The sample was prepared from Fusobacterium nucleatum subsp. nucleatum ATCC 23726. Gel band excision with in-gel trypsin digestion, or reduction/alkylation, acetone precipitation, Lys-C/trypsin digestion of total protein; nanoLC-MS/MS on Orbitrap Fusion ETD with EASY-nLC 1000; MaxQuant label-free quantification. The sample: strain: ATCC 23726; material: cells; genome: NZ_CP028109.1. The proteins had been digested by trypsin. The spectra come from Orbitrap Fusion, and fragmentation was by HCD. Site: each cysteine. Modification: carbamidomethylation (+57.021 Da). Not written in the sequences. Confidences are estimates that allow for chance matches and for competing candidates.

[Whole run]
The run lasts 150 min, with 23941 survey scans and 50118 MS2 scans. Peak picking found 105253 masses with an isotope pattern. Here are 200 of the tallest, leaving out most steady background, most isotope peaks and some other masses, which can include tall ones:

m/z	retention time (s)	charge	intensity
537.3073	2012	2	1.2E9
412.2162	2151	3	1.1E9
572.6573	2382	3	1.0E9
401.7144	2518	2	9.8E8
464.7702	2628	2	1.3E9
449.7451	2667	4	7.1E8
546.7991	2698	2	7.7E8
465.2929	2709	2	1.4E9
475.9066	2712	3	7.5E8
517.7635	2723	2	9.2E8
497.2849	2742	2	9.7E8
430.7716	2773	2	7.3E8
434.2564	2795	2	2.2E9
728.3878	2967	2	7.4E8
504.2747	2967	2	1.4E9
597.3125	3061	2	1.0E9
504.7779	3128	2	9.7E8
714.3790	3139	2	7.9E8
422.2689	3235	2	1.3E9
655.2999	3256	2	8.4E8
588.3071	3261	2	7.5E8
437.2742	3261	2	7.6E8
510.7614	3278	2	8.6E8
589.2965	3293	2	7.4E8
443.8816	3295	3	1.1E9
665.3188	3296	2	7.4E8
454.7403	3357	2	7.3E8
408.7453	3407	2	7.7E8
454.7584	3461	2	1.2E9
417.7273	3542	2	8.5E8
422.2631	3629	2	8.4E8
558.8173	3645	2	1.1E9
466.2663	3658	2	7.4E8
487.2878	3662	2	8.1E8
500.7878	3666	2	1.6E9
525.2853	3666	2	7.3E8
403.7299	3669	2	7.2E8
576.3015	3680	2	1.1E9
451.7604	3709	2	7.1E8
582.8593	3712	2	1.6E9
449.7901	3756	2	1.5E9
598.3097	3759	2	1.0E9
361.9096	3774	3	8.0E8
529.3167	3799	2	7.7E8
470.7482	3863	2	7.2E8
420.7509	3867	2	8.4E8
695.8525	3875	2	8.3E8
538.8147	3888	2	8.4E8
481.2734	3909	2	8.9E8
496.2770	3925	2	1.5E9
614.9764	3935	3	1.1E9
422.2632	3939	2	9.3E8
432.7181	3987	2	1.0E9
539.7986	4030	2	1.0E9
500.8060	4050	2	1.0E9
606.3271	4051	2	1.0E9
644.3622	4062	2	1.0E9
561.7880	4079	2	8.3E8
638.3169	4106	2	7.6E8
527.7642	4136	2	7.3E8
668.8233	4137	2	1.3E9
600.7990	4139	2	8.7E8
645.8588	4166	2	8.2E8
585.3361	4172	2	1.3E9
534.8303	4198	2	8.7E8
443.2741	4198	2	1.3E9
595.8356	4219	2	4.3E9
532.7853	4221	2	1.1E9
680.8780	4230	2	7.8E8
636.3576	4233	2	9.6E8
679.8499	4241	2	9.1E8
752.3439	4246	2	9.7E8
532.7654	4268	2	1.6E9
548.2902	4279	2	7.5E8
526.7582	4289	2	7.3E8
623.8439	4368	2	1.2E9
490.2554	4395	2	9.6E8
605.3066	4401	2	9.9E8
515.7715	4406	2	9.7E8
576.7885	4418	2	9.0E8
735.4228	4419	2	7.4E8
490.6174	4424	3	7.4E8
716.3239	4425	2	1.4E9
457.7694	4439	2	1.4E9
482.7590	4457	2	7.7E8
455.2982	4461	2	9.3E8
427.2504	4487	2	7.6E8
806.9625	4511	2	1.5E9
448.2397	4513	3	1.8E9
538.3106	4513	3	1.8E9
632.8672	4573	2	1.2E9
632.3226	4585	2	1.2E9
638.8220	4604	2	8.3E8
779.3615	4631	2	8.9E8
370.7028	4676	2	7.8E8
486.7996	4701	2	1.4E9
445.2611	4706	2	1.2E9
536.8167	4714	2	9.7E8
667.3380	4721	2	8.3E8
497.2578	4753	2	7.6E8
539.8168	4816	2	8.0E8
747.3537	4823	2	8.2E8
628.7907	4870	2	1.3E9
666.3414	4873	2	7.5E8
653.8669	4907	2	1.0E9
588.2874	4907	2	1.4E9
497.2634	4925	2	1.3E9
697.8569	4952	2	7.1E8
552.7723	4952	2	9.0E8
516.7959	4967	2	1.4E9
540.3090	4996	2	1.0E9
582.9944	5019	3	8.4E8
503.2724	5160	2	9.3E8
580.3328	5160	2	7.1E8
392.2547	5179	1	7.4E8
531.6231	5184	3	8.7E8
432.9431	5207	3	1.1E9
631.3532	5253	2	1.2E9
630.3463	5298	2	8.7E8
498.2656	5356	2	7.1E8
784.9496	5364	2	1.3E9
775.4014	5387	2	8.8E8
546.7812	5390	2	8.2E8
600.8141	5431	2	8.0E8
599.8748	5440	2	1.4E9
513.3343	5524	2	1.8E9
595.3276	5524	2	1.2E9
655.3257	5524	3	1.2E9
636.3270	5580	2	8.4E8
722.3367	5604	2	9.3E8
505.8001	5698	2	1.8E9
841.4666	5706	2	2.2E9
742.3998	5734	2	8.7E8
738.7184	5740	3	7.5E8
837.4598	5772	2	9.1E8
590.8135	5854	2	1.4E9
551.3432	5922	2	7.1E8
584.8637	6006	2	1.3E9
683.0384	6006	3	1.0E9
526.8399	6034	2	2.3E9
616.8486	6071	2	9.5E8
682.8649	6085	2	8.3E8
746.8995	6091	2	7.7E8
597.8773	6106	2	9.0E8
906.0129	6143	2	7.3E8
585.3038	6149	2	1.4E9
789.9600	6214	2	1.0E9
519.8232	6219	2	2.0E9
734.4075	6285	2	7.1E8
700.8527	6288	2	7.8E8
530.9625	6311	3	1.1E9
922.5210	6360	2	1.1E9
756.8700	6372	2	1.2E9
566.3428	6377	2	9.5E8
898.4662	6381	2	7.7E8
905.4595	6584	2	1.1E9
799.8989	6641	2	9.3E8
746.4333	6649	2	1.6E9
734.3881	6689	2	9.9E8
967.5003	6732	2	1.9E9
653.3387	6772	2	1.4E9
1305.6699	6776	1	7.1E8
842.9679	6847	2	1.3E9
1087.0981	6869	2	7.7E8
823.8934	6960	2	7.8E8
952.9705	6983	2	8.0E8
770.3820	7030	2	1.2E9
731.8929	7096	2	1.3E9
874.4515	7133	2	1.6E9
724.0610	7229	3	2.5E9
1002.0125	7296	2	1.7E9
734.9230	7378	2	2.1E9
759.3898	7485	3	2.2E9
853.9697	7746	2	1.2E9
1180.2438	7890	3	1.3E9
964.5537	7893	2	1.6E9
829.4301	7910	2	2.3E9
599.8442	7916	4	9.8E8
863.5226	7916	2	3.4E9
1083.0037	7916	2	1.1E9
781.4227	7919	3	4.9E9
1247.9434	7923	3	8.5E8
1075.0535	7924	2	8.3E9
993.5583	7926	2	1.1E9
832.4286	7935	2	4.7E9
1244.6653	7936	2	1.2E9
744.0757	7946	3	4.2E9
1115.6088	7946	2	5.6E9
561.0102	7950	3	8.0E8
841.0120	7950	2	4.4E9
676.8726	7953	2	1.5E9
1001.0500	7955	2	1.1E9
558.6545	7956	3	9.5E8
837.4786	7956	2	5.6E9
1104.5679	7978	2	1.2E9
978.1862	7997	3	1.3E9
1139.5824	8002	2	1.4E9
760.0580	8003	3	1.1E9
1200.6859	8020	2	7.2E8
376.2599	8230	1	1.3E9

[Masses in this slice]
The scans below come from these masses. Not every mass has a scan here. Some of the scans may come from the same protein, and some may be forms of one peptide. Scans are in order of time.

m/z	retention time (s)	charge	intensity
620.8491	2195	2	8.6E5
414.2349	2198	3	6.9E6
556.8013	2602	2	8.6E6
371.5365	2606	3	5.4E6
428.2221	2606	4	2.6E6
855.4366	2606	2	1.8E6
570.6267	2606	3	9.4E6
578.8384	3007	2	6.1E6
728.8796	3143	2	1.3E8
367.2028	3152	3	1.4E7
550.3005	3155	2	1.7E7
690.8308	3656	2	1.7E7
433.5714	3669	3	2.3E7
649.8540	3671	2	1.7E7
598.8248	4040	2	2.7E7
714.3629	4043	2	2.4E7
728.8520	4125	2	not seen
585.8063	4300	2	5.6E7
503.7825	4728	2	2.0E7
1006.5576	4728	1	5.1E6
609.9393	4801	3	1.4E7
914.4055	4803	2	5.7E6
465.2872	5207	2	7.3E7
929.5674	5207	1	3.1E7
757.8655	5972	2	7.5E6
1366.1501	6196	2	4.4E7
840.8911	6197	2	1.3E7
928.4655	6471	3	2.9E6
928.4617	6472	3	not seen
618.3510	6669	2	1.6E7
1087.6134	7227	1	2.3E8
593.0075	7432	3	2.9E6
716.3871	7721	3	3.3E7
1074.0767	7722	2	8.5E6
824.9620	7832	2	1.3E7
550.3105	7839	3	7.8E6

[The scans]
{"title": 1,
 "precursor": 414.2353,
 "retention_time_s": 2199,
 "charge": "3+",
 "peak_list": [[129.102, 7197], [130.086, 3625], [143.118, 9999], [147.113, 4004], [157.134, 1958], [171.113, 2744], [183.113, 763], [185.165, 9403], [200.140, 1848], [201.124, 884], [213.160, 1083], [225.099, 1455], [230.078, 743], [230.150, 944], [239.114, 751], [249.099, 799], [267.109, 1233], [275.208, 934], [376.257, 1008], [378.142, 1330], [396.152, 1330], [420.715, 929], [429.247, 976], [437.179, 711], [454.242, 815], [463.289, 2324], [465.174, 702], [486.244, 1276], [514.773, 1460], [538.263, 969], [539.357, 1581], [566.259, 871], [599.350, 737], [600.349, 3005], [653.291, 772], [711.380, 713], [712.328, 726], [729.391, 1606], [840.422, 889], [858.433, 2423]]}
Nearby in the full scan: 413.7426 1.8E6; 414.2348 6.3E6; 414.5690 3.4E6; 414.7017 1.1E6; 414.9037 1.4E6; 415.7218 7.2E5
Peak identities: {"y1": 147.11, "y2": 275.21, "y3": 376.26, "y4": 463.29, "y5": 600.35, "y6": 729.39, "y7": 858.43, "y9^2+": 514.77, "b2": 213.16, "y1-H2O": 129.10, "y1-NH3": 130.09, "y6-H2O": 711.38, "y7-H2O": 840.42, "y7-H2O^2+": 420.72, "a2": 185.17, "internal-GL-CO": 143.12, "internal-GL": 171.11, "internal-HS": 225.10, "internal-TK": 230.15, "internal-EH-CO": 239.11, "internal-EH-H2O": 249.10, "internal-EH": 267.11, "internal-EEH-H2O": 378.14, "internal-EEH": 396.15, "internal-HSTK": 454.24}
Hits: {"LVGLEEHSTKK": "99%"}

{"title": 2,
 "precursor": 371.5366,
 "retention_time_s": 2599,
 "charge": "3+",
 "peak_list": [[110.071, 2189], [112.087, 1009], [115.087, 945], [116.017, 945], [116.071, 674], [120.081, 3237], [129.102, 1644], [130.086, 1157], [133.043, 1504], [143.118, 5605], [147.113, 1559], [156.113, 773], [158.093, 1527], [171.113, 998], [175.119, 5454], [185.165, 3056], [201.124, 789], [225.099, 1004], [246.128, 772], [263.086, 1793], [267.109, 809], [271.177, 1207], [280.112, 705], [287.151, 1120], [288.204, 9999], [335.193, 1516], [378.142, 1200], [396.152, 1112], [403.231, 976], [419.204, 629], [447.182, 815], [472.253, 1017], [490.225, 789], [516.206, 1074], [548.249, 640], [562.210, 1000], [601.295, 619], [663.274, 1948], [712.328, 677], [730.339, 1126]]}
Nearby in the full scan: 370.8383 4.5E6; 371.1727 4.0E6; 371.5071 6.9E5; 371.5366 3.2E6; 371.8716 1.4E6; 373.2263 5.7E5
Against scan 1, this peptide measures about 128.10 Da lighter. Recurring here: that scan's y1. Shifted by that mass: that scan's y4 to 335.19 (y3 here), y5 to 472.25 (y4 here), y6 to 601.30 (y5 here), y7 to 730.34 (y6 here).
Peak identities: {"y1": 147.11, "y3": 335.19, "y4": 472.25, "y5": 601.30, "y6": 730.34, "y1-H2O": 129.10, "y1-NH3": 130.09, "y2-NH3^2+": 116.07, "y6-H2O": 712.33, "a2": 185.17, "internal-EEH-H2O": 378.14, "internal-EEH": 396.15, "imm. H": 110.07}
Hits: {"LVGLEEHSTK": "99%"}

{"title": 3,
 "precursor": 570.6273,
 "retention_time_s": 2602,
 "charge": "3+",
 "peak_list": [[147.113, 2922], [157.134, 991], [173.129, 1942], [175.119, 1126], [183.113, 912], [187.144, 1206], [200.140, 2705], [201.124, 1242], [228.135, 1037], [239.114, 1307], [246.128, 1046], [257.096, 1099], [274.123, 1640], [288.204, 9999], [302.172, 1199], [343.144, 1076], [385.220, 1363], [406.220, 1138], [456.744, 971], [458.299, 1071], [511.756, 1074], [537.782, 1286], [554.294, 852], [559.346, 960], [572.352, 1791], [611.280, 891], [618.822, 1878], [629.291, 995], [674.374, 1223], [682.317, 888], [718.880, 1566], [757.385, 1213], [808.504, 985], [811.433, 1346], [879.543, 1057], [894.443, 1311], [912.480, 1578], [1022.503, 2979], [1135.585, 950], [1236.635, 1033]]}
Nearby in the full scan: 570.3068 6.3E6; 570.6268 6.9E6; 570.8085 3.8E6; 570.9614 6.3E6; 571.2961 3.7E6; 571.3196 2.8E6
Peak identities: {"y1": 147.11, "y3": 385.22, "y5": 629.29, "y6": 757.39, "y7": 894.44, "y9": 1022.50, "y9^2+": 511.76, "y10": 1135.59, "y11": 1236.64, "y11^2+": 618.82, "y13^2+": 718.88, "b2": 274.12, "y5-H2O": 611.28, "b3-H2O": 343.14, "a2": 246.13, "internal-SIT": 302.17}
Hits: {"LCSITIGAHKEDTHK": "99%"}
Apparently also in the isolation window: NLTHDTPTIK, charge 2, m/z 570.31; its peaks: b2 228.14, y4 458.30, y5 559.35, y6 674.37, b6 682.32, y7 811.43, y8 912.48

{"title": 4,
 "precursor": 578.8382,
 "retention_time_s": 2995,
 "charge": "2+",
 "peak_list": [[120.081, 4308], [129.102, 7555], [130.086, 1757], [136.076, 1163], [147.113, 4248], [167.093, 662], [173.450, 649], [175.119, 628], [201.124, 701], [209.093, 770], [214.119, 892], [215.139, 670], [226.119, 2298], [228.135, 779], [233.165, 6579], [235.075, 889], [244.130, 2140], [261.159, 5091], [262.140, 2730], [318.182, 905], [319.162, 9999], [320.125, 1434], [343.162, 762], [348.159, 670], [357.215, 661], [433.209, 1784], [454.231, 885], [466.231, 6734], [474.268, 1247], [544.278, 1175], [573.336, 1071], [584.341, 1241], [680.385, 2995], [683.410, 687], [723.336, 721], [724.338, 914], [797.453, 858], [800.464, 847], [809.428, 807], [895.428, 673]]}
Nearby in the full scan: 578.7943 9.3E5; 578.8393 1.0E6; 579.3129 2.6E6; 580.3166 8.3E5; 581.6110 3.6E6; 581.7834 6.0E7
Peak identities: {"y1": 147.11, "y2": 261.16, "y4": 474.27, "y5": 573.34, "y7": 800.46, "b2": 244.13, "b3": 357.22, "b5": 584.34, "b6": 683.41, "b7": 797.45, "y1-H2O": 129.10, "y1-NH3": 130.09, "b2-H2O": 226.12, "b4-NH3": 454.23, "internal-DIN": 343.16}
Hits: {"KDINIVNVNK": "99%"}

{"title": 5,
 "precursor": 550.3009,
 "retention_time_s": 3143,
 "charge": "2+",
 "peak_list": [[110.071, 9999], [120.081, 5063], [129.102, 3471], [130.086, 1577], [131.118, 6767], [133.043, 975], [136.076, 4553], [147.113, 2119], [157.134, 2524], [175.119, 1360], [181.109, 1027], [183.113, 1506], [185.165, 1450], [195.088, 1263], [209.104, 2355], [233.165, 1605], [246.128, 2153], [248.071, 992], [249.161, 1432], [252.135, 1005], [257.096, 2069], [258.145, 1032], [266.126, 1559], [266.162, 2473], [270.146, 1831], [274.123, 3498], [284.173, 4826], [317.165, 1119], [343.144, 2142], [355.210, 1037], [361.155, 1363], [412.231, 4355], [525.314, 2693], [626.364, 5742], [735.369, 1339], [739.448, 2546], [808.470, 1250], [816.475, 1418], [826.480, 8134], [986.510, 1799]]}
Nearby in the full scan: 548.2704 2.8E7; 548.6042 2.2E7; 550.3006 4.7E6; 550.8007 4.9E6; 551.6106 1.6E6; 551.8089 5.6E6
Compared with scan 3, the neutral mass is about 610.27 Da lighter. Recurring here: scan 3's b2 and y1. Shifted by that mass: that scan's y7 to 284.17 (y2 here), y9 to 412.23 (y4 here), y10 to 525.31 (y5 here), y11 to 626.36 (y6 here).
Peak identities: {"y1": 147.11, "y2": 284.17, "y3": 355.21, "y4": 412.23, "y5": 525.31, "y6": 626.36, "y7": 739.45, "y8": 826.48, "y9": 986.51, "b2": 274.12, "b3": 361.16, "y1-H2O": 129.10, "y1-NH3": 130.09, "y2-H2O": 266.16, "y8-H2O": 808.47, "b3-H2O": 343.14, "a2": 246.13, "internal-AH-CO": 181.11, "internal-AH": 209.10, "internal-CS": 248.07, "internal-GAH": 266.13, "imm. H": 110.07, "imm. C(cam)": 133.04}
Hits: {"LCSITIGAHK": "99%"}

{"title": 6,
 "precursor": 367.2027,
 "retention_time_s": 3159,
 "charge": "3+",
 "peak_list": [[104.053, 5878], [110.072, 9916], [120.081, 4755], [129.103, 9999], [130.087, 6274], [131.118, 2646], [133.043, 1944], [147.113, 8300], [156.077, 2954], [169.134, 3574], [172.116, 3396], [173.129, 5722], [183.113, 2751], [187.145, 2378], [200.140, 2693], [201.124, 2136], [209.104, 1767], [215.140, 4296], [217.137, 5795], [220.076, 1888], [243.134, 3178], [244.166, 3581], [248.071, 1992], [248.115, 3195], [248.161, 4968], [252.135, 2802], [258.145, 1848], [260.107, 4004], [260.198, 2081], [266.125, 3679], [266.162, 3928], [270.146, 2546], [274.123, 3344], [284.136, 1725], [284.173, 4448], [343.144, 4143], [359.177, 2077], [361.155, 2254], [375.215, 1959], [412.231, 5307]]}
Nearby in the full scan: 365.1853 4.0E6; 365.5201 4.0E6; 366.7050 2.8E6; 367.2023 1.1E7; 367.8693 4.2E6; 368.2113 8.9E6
The same neutral mass as scan 5, in a different charge state and at about the same time. Shared peaks include scan 5's b2, b3, y1, y2 and y4.
Peak identities: {"y1": 147.11, "y2": 284.17, "y4": 412.23, "b2": 274.12, "b3": 361.16, "y1-H2O": 129.10, "y1-NH3": 130.09, "y2-H2O": 266.16, "b3-H2O": 343.14, "internal-GAH": 266.13, "imm. H": 110.07, "imm. C(cam)": 133.04}
Hits: {"LCSITIGAHK": "99%"}

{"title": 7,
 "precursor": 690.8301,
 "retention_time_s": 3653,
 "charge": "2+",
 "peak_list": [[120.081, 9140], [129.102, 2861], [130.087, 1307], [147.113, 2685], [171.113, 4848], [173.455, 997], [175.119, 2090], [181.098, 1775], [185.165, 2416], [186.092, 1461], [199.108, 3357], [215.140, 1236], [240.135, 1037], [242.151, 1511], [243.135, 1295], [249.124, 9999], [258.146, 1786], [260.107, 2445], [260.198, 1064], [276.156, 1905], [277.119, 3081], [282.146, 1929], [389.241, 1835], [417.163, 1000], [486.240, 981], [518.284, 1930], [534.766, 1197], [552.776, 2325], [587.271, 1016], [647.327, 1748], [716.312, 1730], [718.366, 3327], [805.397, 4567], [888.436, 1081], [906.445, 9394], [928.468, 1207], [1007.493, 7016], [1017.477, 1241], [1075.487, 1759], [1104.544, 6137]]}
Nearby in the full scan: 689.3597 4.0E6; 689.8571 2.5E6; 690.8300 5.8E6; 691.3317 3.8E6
Peak identities: {"y1": 147.11, "y2": 276.16, "y3": 389.24, "y4": 518.28, "y5": 647.33, "y6": 718.37, "y7": 805.40, "y8": 906.45, "y9": 1007.49, "y10": 1104.54, "y10^2+": 552.78, "b2": 277.12, "y1-H2O": 129.10, "y1-NH3": 130.09, "y2-H2O": 258.15, "y8-H2O": 888.44, "a2": 249.12, "internal-PT-CO": 171.11, "internal-PT-H2O": 181.10, "internal-PT": 199.11, "internal-EL-CO": 215.14, "internal-EL": 243.14, "internal-SAEE": 417.16, "internal-PTTSAE": 587.27, "imm. F": 120.08}
Hits: {"FEPTTSAEELEK": "99%"}

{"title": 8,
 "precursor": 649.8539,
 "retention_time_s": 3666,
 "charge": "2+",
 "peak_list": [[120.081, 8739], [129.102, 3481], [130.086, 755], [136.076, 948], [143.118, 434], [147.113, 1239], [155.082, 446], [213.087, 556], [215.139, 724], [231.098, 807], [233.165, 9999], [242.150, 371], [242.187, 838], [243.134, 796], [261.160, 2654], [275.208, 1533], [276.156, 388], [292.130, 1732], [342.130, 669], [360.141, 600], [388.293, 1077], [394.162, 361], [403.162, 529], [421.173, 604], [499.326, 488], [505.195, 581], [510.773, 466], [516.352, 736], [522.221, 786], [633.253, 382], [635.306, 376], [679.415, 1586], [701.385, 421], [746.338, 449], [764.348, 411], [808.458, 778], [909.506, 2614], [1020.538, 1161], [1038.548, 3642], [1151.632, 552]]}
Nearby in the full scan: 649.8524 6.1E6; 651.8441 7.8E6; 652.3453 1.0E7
Peak identities: {"y1": 147.11, "y2": 275.21, "y3": 388.29, "y4": 516.35, "y5": 679.42, "y6": 808.46, "y7": 909.51, "y8": 1038.55, "y9": 1151.63, "b2": 261.16, "y1-H2O": 129.10, "y1-NH3": 130.09, "y4-NH3": 499.33, "y8-H2O": 1020.54, "y8-H2O^2+": 510.77, "a2": 233.17, "internal-ET-H2O": 213.09, "internal-LE-CO": 215.14, "internal-ET": 231.10, "internal-QL": 242.15, "internal-LK": 242.19, "internal-LE": 243.13, "internal-YQ": 292.13, "internal-ETE-H2O": 342.13, "internal-ETE": 360.14, "internal-TEY": 394.16, "internal-EYQ-H2O": 403.16, "internal-EYQ": 421.17, "internal-TEYQ": 522.22, "imm. F": 120.08, "imm. Y": 136.08}
Hits: {"FLETEYQLKK": "99%"}

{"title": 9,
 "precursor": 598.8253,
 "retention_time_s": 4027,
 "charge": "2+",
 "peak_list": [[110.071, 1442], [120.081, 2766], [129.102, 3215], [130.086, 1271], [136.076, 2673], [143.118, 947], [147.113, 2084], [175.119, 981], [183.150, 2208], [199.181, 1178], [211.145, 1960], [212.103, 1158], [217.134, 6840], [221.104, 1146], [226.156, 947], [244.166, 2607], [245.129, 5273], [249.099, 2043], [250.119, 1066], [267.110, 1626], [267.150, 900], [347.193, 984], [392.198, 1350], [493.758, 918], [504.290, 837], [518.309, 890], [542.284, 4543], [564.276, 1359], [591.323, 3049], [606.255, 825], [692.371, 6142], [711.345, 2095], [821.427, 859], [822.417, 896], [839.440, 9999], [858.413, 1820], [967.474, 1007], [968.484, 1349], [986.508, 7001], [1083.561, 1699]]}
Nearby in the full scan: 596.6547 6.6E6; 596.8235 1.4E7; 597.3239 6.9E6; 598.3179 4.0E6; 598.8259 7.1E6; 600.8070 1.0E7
Peak identities: {"y1": 147.11, "y4": 504.29, "y5": 591.32, "y6": 692.37, "y7": 839.44, "y8": 986.51, "y8^2+": 493.76, "y9": 1083.56, "y9^2+": 542.28, "b2": 211.15, "y1-H2O": 129.10, "y1-NH3": 130.09, "y7-H2O": 821.43, "y7-NH3": 822.42, "a2": 183.15, "internal-PF-CO": 217.13, "internal-PF": 245.13, "internal-PFF": 392.20, "imm. F": 120.08}
Hits: {"IPFFTSSNRK": "99%"}

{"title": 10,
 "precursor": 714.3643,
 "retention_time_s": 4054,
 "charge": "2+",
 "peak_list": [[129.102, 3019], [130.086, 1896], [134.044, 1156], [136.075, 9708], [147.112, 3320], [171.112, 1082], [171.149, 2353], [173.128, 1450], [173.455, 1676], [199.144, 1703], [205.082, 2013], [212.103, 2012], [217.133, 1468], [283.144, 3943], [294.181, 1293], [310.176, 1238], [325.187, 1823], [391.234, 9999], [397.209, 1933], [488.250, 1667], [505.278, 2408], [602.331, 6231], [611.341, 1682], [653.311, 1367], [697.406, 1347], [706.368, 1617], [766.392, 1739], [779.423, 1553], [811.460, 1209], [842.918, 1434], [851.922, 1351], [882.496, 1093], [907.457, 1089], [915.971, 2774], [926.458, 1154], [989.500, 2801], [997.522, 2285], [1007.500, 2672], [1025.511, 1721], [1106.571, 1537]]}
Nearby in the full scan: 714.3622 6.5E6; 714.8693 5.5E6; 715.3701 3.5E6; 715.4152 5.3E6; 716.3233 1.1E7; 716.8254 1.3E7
Peak identities: {"y1": 147.11, "y2": 310.18, "y3": 397.21, "y5": 611.34, "y7": 811.46, "y8": 882.50, "y9": 997.52, "y1-H2O": 129.10, "y1-NH3": 130.09, "a2": 173.13, "imm. Y": 136.08}
Hits: {"ISTEDATVTISYK": "99%"}

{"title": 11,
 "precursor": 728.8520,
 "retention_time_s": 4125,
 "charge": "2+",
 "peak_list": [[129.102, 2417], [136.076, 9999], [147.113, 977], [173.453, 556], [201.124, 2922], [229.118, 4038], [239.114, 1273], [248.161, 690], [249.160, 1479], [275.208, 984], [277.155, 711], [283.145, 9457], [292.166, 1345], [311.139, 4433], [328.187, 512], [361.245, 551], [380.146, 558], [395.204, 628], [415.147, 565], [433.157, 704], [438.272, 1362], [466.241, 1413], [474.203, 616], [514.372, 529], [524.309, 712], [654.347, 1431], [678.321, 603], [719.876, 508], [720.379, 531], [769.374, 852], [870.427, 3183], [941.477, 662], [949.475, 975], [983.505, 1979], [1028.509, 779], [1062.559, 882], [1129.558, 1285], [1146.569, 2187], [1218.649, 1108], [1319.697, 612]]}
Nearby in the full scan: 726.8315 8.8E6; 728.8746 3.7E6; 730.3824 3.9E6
Peak identities: {"y1": 147.11, "y2": 275.21, "y3": 438.27, "y5": 654.35, "y6": 769.37, "y7": 870.43, "y8": 983.51, "y9": 1146.57, "b2": 311.14, "b3": 474.20, "y1-H2O": 129.10, "a2": 283.15, "internal-YL-CO": 249.16, "internal-YL": 277.16, "internal-YK": 292.17, "internal-SEY": 380.15, "internal-TDSE": 433.16, "imm. Y": 136.08}
Hits: {"YFYLTDSEYKK": "99%"}

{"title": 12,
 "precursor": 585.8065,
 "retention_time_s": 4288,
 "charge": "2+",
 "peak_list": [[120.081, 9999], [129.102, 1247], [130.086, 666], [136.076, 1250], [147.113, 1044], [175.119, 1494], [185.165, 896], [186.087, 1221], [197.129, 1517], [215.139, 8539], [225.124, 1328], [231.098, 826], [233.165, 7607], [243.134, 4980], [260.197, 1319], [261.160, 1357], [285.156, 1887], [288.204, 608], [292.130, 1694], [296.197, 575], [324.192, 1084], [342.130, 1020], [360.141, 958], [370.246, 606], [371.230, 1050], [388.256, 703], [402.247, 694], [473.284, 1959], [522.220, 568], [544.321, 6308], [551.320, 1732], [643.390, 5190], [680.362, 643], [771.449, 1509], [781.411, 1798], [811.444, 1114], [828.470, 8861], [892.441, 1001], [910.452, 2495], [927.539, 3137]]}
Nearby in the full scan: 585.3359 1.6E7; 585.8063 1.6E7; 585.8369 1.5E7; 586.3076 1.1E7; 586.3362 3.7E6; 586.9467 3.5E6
Compared with scan 8, this peptide measures about 128.09 Da lighter. Recurring here: that scan's b2 and y1. Shifted by that mass: scan 8's y3 to 260.20 (y2 here), y4 to 388.26 (y3 here), y5 to 551.32 (y4 here), y6 to 680.36 (y5 here), y7 to 781.41 (y6 here).
Peak identities: {"y1": 147.11, "y2": 260.20, "y3": 388.26, "y4": 551.32, "y5": 680.36, "y6": 781.41, "y7": 910.45, "b2": 261.16, "y1-H2O": 129.10, "y1-NH3": 130.09, "y3-H2O": 370.25, "y3-NH3": 371.23, "y7-H2O": 892.44, "a2": 233.17, "internal-ETE-H2O": 342.13, "internal-ETE": 360.14, "internal-TEYQ": 522.22, "imm. F": 120.08, "imm. Y": 136.08}
Hits: {"FLETEYQLK": "99%"}
Apparently also in the isolation window: ELVGQVAANIR, charge 2, m/z 585.34; its peaks: y1 175.12, b2 243.13, y2 288.20, y3 402.25, y4 473.28, y5 544.32, y6 643.39, y7 771.45, y8 828.47, y9 927.54

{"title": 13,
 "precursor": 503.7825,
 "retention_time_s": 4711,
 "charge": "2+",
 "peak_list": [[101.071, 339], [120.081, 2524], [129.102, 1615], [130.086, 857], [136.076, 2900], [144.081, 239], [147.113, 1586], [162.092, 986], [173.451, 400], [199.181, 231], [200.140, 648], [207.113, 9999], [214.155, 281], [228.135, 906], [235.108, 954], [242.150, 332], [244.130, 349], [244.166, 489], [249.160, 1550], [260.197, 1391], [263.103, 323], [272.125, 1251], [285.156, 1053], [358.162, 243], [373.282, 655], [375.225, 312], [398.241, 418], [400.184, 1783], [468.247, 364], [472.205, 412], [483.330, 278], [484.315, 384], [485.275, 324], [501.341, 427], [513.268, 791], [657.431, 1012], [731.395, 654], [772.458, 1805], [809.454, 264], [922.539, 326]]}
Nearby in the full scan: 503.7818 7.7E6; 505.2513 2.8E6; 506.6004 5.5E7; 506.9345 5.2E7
Peak identities: {"y1": 147.11, "y2": 260.20, "y3": 373.28, "y4": 501.34, "y6": 657.43, "y7": 772.46, "b2": 235.11, "y1-H2O": 129.10, "y1-NH3": 130.09, "y4-H2O": 483.33, "y4-NH3": 484.32, "a2": 207.11, "internal-VQ-CO": 200.14, "internal-QI-CO": 214.16, "internal-VQ": 228.14, "internal-QI": 242.15, "internal-FD": 263.10, "internal-DGV": 272.13, "internal-GVQ": 285.16, "internal-GVQI": 398.24, "internal-DGVQ": 400.18, "imm. Q": 101.07, "imm. F": 120.08}
Hits: {"SFDGVQILK": "99%"}

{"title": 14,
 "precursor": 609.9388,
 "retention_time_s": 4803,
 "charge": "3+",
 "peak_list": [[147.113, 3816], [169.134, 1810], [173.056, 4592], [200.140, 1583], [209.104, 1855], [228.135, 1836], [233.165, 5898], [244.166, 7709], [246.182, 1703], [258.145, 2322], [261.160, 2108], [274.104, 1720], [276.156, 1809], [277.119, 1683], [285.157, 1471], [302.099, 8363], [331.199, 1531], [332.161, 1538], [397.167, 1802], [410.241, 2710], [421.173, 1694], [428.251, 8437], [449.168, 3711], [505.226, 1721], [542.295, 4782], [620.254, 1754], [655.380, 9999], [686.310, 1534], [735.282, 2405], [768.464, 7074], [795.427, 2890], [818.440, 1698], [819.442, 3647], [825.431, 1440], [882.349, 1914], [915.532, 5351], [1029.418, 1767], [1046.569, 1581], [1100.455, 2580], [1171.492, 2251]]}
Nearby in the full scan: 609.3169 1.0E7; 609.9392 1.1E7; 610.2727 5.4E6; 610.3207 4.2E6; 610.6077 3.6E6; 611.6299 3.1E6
Peak identities: {"y1": 147.11, "y2": 276.16, "y4": 505.23, "y5": 620.25, "y6": 735.28, "y7": 882.35, "y8": 1029.42, "y9": 1100.46, "y10": 1171.49, "b2": 261.16, "y2-H2O": 258.15, "a2": 233.17, "internal-MQH": 397.17}
Hits: {"IFMQHAAFFDDNDEK": "99%"}

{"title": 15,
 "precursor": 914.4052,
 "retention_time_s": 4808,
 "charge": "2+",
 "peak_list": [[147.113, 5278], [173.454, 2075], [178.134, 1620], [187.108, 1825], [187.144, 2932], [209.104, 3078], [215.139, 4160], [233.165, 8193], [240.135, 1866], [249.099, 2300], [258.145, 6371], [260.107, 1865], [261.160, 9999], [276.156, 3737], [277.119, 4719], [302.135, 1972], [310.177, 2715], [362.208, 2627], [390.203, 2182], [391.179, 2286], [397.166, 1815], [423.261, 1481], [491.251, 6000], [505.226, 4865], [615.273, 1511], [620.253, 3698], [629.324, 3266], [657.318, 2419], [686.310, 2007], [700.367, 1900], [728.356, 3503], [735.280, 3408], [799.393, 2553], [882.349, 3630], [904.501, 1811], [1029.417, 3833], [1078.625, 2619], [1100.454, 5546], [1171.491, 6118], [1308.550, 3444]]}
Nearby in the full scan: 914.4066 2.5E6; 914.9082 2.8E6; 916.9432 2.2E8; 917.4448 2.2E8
Same neutral mass as scan 14, at another charge and at about the same time. Shared peaks include scan 14's y2, y4, y5, y6, y7, y8, y9 and y10.
Peak identities: {"y1": 147.11, "y2": 276.16, "y3": 391.18, "y4": 505.23, "y5": 620.25, "y6": 735.28, "y7": 882.35, "y8": 1029.42, "y9": 1100.45, "y10": 1171.49, "y11": 1308.55, "b2": 261.16, "b5": 657.32, "b6": 728.36, "b7": 799.39, "y2-H2O": 258.15, "a2": 233.17, "a5": 629.32, "internal-HA": 209.10, "internal-MQ": 260.11, "internal-MQH": 397.17}
Hits: {"IFMQHAAFFDDNDEK": "99%"}

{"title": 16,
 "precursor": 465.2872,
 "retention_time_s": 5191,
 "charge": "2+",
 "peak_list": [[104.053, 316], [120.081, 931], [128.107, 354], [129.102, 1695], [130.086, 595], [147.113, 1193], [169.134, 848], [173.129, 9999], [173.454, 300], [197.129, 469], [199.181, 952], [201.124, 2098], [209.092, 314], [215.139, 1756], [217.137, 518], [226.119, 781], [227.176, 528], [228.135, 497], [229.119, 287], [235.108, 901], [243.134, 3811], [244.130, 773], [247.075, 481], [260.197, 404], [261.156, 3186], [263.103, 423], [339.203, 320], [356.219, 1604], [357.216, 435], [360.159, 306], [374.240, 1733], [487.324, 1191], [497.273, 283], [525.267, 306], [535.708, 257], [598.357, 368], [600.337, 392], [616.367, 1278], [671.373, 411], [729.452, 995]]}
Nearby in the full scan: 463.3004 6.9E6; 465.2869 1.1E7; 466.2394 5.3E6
Peak identities: {"y1": 147.11, "y2": 261.16, "y3": 374.24, "y4": 487.32, "y5": 616.37, "y6": 729.45, "b2": 201.12, "y1-H2O": 129.10, "y1-NH3": 130.09, "y2-NH3": 244.13, "y3-NH3": 357.22, "y5-H2O": 598.36, "a2": 173.13, "internal-LI-CO": 199.18, "internal-IE-CO": 215.14, "internal-LI": 227.18, "internal-LN": 228.14, "internal-IE": 243.13, "internal-LIE": 356.22}
Hits: {"SLIEILNK": "99%"}

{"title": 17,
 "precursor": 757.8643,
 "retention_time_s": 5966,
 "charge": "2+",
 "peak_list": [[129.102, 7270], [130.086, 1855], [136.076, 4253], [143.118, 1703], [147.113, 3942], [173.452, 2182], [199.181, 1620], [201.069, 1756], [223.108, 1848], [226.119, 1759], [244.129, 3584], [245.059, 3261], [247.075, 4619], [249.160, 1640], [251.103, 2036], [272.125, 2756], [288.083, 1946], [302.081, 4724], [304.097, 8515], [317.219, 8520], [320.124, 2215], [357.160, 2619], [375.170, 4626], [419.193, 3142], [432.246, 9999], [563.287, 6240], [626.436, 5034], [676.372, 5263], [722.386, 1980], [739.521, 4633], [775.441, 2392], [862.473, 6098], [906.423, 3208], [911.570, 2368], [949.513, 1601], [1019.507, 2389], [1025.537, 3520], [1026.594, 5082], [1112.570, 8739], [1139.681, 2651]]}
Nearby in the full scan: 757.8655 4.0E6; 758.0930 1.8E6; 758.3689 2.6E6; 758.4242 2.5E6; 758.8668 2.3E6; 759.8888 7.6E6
Peak identities: -
Hits: unknown

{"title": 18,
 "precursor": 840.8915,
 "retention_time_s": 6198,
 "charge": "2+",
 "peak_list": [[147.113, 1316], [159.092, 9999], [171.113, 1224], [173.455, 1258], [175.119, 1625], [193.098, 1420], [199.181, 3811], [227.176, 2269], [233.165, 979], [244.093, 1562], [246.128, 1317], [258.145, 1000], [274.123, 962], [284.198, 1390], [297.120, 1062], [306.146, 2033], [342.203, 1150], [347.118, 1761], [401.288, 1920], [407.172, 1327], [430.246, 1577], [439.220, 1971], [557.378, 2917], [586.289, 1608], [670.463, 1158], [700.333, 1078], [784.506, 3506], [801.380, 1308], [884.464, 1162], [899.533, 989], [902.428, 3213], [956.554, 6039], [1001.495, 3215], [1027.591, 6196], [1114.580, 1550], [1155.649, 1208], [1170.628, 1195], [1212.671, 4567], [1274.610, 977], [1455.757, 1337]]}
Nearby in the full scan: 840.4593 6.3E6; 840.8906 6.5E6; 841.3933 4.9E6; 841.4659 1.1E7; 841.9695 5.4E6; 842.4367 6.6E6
Peak identities: {"y1": 147.11, "y3": 439.22, "y4": 586.29, "y5": 700.33, "y6": 801.38, "y7": 902.43, "y8": 1001.50, "y9": 1114.58, "y10": 1274.61, "b3": 407.17, "y2-H2O": 258.15, "a2": 193.10, "imm. W": 159.09}
Hits: {"GYWCIVTTNFYEK": "99%"}
Apparently also in the isolation window: LLDQGQAGDNIGVLLR, charge 2, m/z 841.47; its peaks: y1 175.12, b2 227.18, b3 342.20, y3 401.29, y5 557.38, y6 670.46, y7 784.51, y8 899.53, y9 956.55, y10 1027.59, y11 1155.65, y12 1212.67, y14 1455.76

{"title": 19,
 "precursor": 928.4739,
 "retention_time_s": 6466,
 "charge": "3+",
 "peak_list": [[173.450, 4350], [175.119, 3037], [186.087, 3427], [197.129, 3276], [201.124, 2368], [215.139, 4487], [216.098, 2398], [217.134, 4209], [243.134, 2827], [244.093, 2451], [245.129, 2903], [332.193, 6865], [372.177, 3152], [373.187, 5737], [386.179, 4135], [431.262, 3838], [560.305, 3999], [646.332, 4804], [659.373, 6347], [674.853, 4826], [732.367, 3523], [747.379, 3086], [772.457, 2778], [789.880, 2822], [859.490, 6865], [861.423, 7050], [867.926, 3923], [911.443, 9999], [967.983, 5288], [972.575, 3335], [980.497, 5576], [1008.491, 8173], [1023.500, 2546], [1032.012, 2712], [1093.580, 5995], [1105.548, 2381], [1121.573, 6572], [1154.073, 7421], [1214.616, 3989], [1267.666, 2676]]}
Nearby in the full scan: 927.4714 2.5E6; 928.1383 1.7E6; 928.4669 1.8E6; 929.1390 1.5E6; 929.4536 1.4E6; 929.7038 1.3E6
Peak identities: {"y3": 332.19, "y4": 431.26, "y5": 560.31, "y6": 659.37, "y7": 772.46, "y8": 859.49, "y9": 972.58, "b3": 386.18, "b5": 646.33, "b6": 747.38, "b8": 861.42, "b9": 1008.49, "b10": 1121.57, "a9": 980.50, "a10": 1093.58, "internal-TGG": 216.10}
Hits: {"RNDFLTGGFLDGTNDSTLSIVEVGQK": "90%"}

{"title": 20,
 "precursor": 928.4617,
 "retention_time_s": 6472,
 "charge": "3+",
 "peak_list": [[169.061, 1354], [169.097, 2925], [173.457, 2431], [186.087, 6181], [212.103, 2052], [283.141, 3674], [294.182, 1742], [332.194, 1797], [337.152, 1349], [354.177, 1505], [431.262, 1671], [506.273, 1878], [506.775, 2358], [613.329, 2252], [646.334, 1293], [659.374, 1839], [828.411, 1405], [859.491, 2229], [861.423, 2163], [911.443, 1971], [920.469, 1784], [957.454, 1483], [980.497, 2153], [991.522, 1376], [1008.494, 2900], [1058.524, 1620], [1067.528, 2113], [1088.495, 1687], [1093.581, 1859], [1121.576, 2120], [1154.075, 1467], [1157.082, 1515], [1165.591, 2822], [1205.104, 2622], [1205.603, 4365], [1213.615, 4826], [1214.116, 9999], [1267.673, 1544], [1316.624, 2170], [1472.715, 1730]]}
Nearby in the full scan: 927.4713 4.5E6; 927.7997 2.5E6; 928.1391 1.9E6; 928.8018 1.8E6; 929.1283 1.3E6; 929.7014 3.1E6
Same precursor as scan 19 and at about the same time. The peaks in common include that scan's b5, b8, b9, b10, y3, y4, y6 and y8.
Peak identities: {"y3": 332.19, "y4": 431.26, "y6": 659.37, "y8": 859.49, "b5": 646.33, "b8": 861.42, "b9": 1008.49, "b10": 1121.58, "a9": 980.50, "a10": 1093.58}
Hits: {"RNDFLTGGFLDGTNDSTLSIVEVGQK": "90%"}

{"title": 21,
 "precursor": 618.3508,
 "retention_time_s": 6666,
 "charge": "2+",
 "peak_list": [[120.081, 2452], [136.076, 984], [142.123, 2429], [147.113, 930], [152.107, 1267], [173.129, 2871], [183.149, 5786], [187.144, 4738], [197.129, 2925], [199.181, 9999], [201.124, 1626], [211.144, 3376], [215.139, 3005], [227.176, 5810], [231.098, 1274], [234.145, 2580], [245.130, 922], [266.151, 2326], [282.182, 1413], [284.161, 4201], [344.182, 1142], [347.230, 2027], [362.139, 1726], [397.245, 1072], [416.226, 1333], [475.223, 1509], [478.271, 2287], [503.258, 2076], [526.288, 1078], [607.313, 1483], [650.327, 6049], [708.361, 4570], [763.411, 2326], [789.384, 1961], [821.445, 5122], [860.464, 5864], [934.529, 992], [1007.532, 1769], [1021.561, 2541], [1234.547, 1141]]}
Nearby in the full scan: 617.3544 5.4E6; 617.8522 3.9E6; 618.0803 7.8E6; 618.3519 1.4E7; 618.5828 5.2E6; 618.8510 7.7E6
Peak identities: {"y1": 147.11, "y2": 234.15, "y3": 347.23, "y4": 478.27, "y5": 607.31, "y6": 708.36, "y7": 821.45, "y8": 934.53, "y9": 1021.56, "b2": 215.14, "b2-H2O": 197.13, "b3-H2O": 284.16, "b4-H2O": 397.25, "a2": 187.14, "internal-LTE": 344.18, "internal-TEM": 362.14, "internal-LTEM": 475.22}
Hits: {"LTSILTEMLSK": "99%"}
Apparently also in the isolation window: IIFPIFSPSGR, charge 2, m/z 617.35; its peaks: b2 227.18, y4 416.23, y5 503.26, y6 650.33, y7 763.41, y8 860.46, y9 1007.53

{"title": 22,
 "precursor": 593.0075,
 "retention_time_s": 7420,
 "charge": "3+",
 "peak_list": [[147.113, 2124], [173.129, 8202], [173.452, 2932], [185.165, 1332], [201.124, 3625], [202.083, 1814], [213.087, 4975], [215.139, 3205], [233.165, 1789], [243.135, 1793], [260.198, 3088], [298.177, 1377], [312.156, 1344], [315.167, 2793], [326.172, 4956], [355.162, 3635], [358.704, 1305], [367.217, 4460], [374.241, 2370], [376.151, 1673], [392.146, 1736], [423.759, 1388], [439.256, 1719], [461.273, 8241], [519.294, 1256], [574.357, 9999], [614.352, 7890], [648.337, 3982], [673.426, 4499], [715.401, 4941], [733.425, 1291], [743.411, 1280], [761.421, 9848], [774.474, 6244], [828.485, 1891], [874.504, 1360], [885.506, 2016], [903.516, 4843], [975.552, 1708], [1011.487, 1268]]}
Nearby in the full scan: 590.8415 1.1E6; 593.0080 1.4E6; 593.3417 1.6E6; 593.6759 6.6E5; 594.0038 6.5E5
Peak identities: {"y1": 147.11, "y2": 260.20, "y3": 374.24, "y4": 461.27, "y5": 574.36, "y6": 673.43, "y7": 774.47, "y8": 903.52, "b4": 519.29, "b5": 648.34, "b6": 761.42, "b7": 874.50, "y8-H2O": 885.51, "b6-H2O": 743.41, "a6": 733.43, "internal-TV-CO": 173.13, "internal-TV": 201.12, "internal-SN": 202.08, "internal-EI-CO": 215.14, "internal-EI": 243.14, "internal-ISN": 315.17, "internal-FDE": 392.15}
Hits: {"KKFDEIIETVISNLK": "99%"}

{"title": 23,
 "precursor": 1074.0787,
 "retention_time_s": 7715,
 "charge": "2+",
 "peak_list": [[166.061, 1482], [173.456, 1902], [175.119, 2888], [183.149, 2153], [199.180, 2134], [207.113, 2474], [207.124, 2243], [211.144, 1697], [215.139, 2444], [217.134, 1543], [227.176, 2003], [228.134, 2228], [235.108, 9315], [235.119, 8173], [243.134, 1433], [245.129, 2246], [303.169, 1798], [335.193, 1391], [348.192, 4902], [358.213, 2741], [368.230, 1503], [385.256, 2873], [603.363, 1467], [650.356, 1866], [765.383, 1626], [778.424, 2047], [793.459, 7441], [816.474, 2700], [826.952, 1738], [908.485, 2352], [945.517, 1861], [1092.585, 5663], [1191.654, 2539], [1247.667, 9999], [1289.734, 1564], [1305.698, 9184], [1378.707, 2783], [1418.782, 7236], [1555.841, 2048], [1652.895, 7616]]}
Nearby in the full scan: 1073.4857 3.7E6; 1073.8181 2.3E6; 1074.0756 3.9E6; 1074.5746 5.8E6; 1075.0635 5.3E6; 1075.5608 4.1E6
Peak identities: {"y1": 175.12, "y3": 385.26, "y5": 603.36, "y7": 816.47, "y8": 945.52, "y9": 1092.59, "y10": 1191.65, "y11": 1305.70, "y12": 1418.78, "y13": 1555.84, "y13^2+": 778.42, "y14": 1652.90, "y14^2+": 826.95, "b2": 235.11, "b3": 348.19, "y3-NH3": 368.23, "a2": 207.11, "internal-PL-CO": 183.15, "internal-PH-CO": 207.12, "internal-PL": 211.14, "internal-FP-CO": 217.13, "internal-LN": 228.13, "internal-PH": 235.12, "internal-FP": 245.13, "internal-LFP": 358.21}
Hits: {"YALFPHLNVFENVAFPLR": "99%"}
Apparently also in the isolation window: AVDQPFLMPIEDVFTITGR, charge 2, m/z 1075.06; its peaks: y7 793.46, y8 908.49, y11 1247.67, y12 1378.71

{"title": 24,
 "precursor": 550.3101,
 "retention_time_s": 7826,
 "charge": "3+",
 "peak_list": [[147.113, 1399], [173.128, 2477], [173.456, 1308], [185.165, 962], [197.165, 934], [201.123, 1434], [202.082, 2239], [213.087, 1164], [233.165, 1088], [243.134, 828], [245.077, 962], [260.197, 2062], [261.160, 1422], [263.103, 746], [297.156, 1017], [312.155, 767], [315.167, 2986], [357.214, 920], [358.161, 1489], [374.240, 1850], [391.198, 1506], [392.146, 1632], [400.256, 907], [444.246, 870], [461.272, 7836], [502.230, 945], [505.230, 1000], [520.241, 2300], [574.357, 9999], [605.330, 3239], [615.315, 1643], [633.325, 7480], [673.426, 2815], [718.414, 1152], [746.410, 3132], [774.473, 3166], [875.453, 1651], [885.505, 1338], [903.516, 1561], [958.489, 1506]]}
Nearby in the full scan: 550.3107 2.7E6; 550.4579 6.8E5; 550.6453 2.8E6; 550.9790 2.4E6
Relative to scan 22, this peptide measures about 128.09 Da lighter. Recurring here: scan 22's y1, y2, y3, y4, y5, y6, y7 and y8. Moved by the same mass: that scan's b4 to 391.20 (b3 here), b5 to 520.24 (b4 here), b6 to 633.33 (b5 here), b7 to 746.41 (b6 here).
Peak identities: {"y1": 147.11, "y2": 260.20, "y3": 374.24, "y4": 461.27, "y5": 574.36, "y6": 673.43, "y7": 774.47, "y8": 903.52, "b3": 391.20, "b4": 520.24, "b5": 633.33, "b6": 746.41, "b7": 875.45, "y3-NH3": 357.21, "y4-NH3": 444.25, "y8-H2O": 885.51, "b4-H2O": 502.23, "b5-H2O": 615.32, "b8-H2O": 958.49, "a5": 605.33, "a6": 718.41, "internal-TV-CO": 173.13, "internal-TV": 201.12, "internal-SN": 202.08, "internal-EI": 243.13, "internal-DE": 245.08, "internal-FD": 263.10, "internal-ISN-H2O": 297.16, "internal-ISN": 315.17, "internal-DEI": 358.16, "internal-FDE": 392.15, "internal-FDEI": 505.23}
Hits: {"KFDEIIETVISNLK": "99%"}

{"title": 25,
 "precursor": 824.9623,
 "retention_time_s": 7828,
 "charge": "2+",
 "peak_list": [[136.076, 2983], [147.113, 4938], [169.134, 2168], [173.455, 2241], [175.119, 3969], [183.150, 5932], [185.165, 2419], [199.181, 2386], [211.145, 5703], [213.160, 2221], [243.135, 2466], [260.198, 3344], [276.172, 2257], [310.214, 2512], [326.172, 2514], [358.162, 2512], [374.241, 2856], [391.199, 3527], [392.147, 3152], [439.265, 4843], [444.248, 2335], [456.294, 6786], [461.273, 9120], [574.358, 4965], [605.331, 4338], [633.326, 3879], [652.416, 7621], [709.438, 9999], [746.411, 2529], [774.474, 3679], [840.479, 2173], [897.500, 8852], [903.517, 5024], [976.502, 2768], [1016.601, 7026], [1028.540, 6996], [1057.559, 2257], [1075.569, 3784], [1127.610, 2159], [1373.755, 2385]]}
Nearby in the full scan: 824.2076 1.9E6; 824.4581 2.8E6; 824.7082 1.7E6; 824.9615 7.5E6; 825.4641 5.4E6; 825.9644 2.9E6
Same neutral mass as scan 24, at another charge and at about the same time. The peaks in common include scan 24's b6, y1, y2, y3, y4, y5, y7 and y8.
Peak identities: {"y1": 147.11, "y2": 260.20, "y3": 374.24, "y4": 461.27, "y5": 574.36, "y7": 774.47, "y8": 903.52, "y9": 1016.60, "y12": 1373.76, "b2": 276.17, "b3": 391.20, "b5": 633.33, "b6": 746.41, "b8": 976.50, "b9": 1075.57, "y4-NH3": 444.25, "b9-H2O": 1057.56, "a5": 605.33, "internal-VI-CO": 185.17, "internal-VI": 213.16, "internal-EI": 243.14, "internal-DEI": 358.16, "internal-FDE": 392.15}
Hits: {"KFDEIIETVISNLK": "99%"}

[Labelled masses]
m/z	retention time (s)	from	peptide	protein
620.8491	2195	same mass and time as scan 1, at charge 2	LVGLEEHSTKK	potA
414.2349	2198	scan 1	LVGLEEHSTKK	potA
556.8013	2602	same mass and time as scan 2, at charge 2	LVGLEEHSTK	potA
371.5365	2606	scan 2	LVGLEEHSTK	potA
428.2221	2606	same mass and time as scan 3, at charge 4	LCSITIGAHKEDTHK	Uncharacterized protein (D5RAZ8)
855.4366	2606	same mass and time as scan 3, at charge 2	LCSITIGAHKEDTHK	Uncharacterized protein (D5RAZ8)
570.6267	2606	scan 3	LCSITIGAHKEDTHK	Uncharacterized protein (D5RAZ8)
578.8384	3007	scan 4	KDINIVNVNK	potA
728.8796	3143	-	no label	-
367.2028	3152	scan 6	LCSITIGAHK	Uncharacterized protein (D5RAZ8)
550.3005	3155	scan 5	LCSITIGAHK	Uncharacterized protein (D5RAZ8)
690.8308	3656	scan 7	FEPTTSAEELEK	gpo
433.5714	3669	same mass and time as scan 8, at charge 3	FLETEYQLKK	Uncharacterized protein (D5RAZ8)
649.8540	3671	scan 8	FLETEYQLKK	Uncharacterized protein (D5RAZ8)
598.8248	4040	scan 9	IPFFTSSNRK	Uncharacterized protein (D5RAZ8)
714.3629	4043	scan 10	ISTEDATVTISYK	Uncharacterized protein (D5RAZ8)
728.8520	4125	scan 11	YFYLTDSEYKK	Uncharacterized protein (D5RAZ8)
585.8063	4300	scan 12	FLETEYQLK	Uncharacterized protein (D5RAZ8)
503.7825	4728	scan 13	SFDGVQILK	potA
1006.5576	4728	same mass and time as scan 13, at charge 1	SFDGVQILK	potA
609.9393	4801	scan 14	IFMQHAAFFDDNDEK	potA
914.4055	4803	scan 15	IFMQHAAFFDDNDEK	potA
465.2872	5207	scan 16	SLIEILNK	Uncharacterized protein (D5RAZ8)
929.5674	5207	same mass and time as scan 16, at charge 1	SLIEILNK	Uncharacterized protein (D5RAZ8)
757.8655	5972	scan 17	no label	-
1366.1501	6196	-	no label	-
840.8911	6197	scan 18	GYWCIVTTNFYEK	Uncharacterized protein (D5RAZ8)
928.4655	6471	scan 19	RNDFLTGGFLDGTNDSTLSIVEVGQK	Uncharacterized protein (D5RAZ8)
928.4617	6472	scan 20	RNDFLTGGFLDGTNDSTLSIVEVGQK	Uncharacterized protein (D5RAZ8)
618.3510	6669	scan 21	LTSILTEMLSK	gpo
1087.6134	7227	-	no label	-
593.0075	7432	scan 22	KKFDEIIETVISNLK	Uncharacterized protein (D5RAZ8)
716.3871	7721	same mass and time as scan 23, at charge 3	YALFPHLNVFENVAFPLR	potA
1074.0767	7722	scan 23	YALFPHLNVFENVAFPLR	potA
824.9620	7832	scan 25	KFDEIIETVISNLK	Uncharacterized protein (D5RAZ8)
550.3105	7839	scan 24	KFDEIIETVISNLK	Uncharacterized protein (D5RAZ8)

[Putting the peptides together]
- Scans 1, 2, 4, 13, 14, 15 and 23: 6 peptides of Spermidine/putrescine import ATP-binding protein PotA (potA, Q8RI39). These scans cover residues 4-22, 86-103, 122-132 and 335-349 of its 376 residues.
- Scans 3, 5, 6, 8, 9, 10, 11, 12, 16, 18, 19, 20, 22, 24 and 25: 12 peptides of Uncharacterized protein (HMPREF0397_0383, D5RAZ8). These scans cover residues 6-15, 31-66 and 75-148 of its 318 residues.
- Scans 7 and 21: 2 peptides of Glutathione peroxidase (gpo, D5RDH2). These scans cover residues 124-134 and 164-175 of its 183 residues.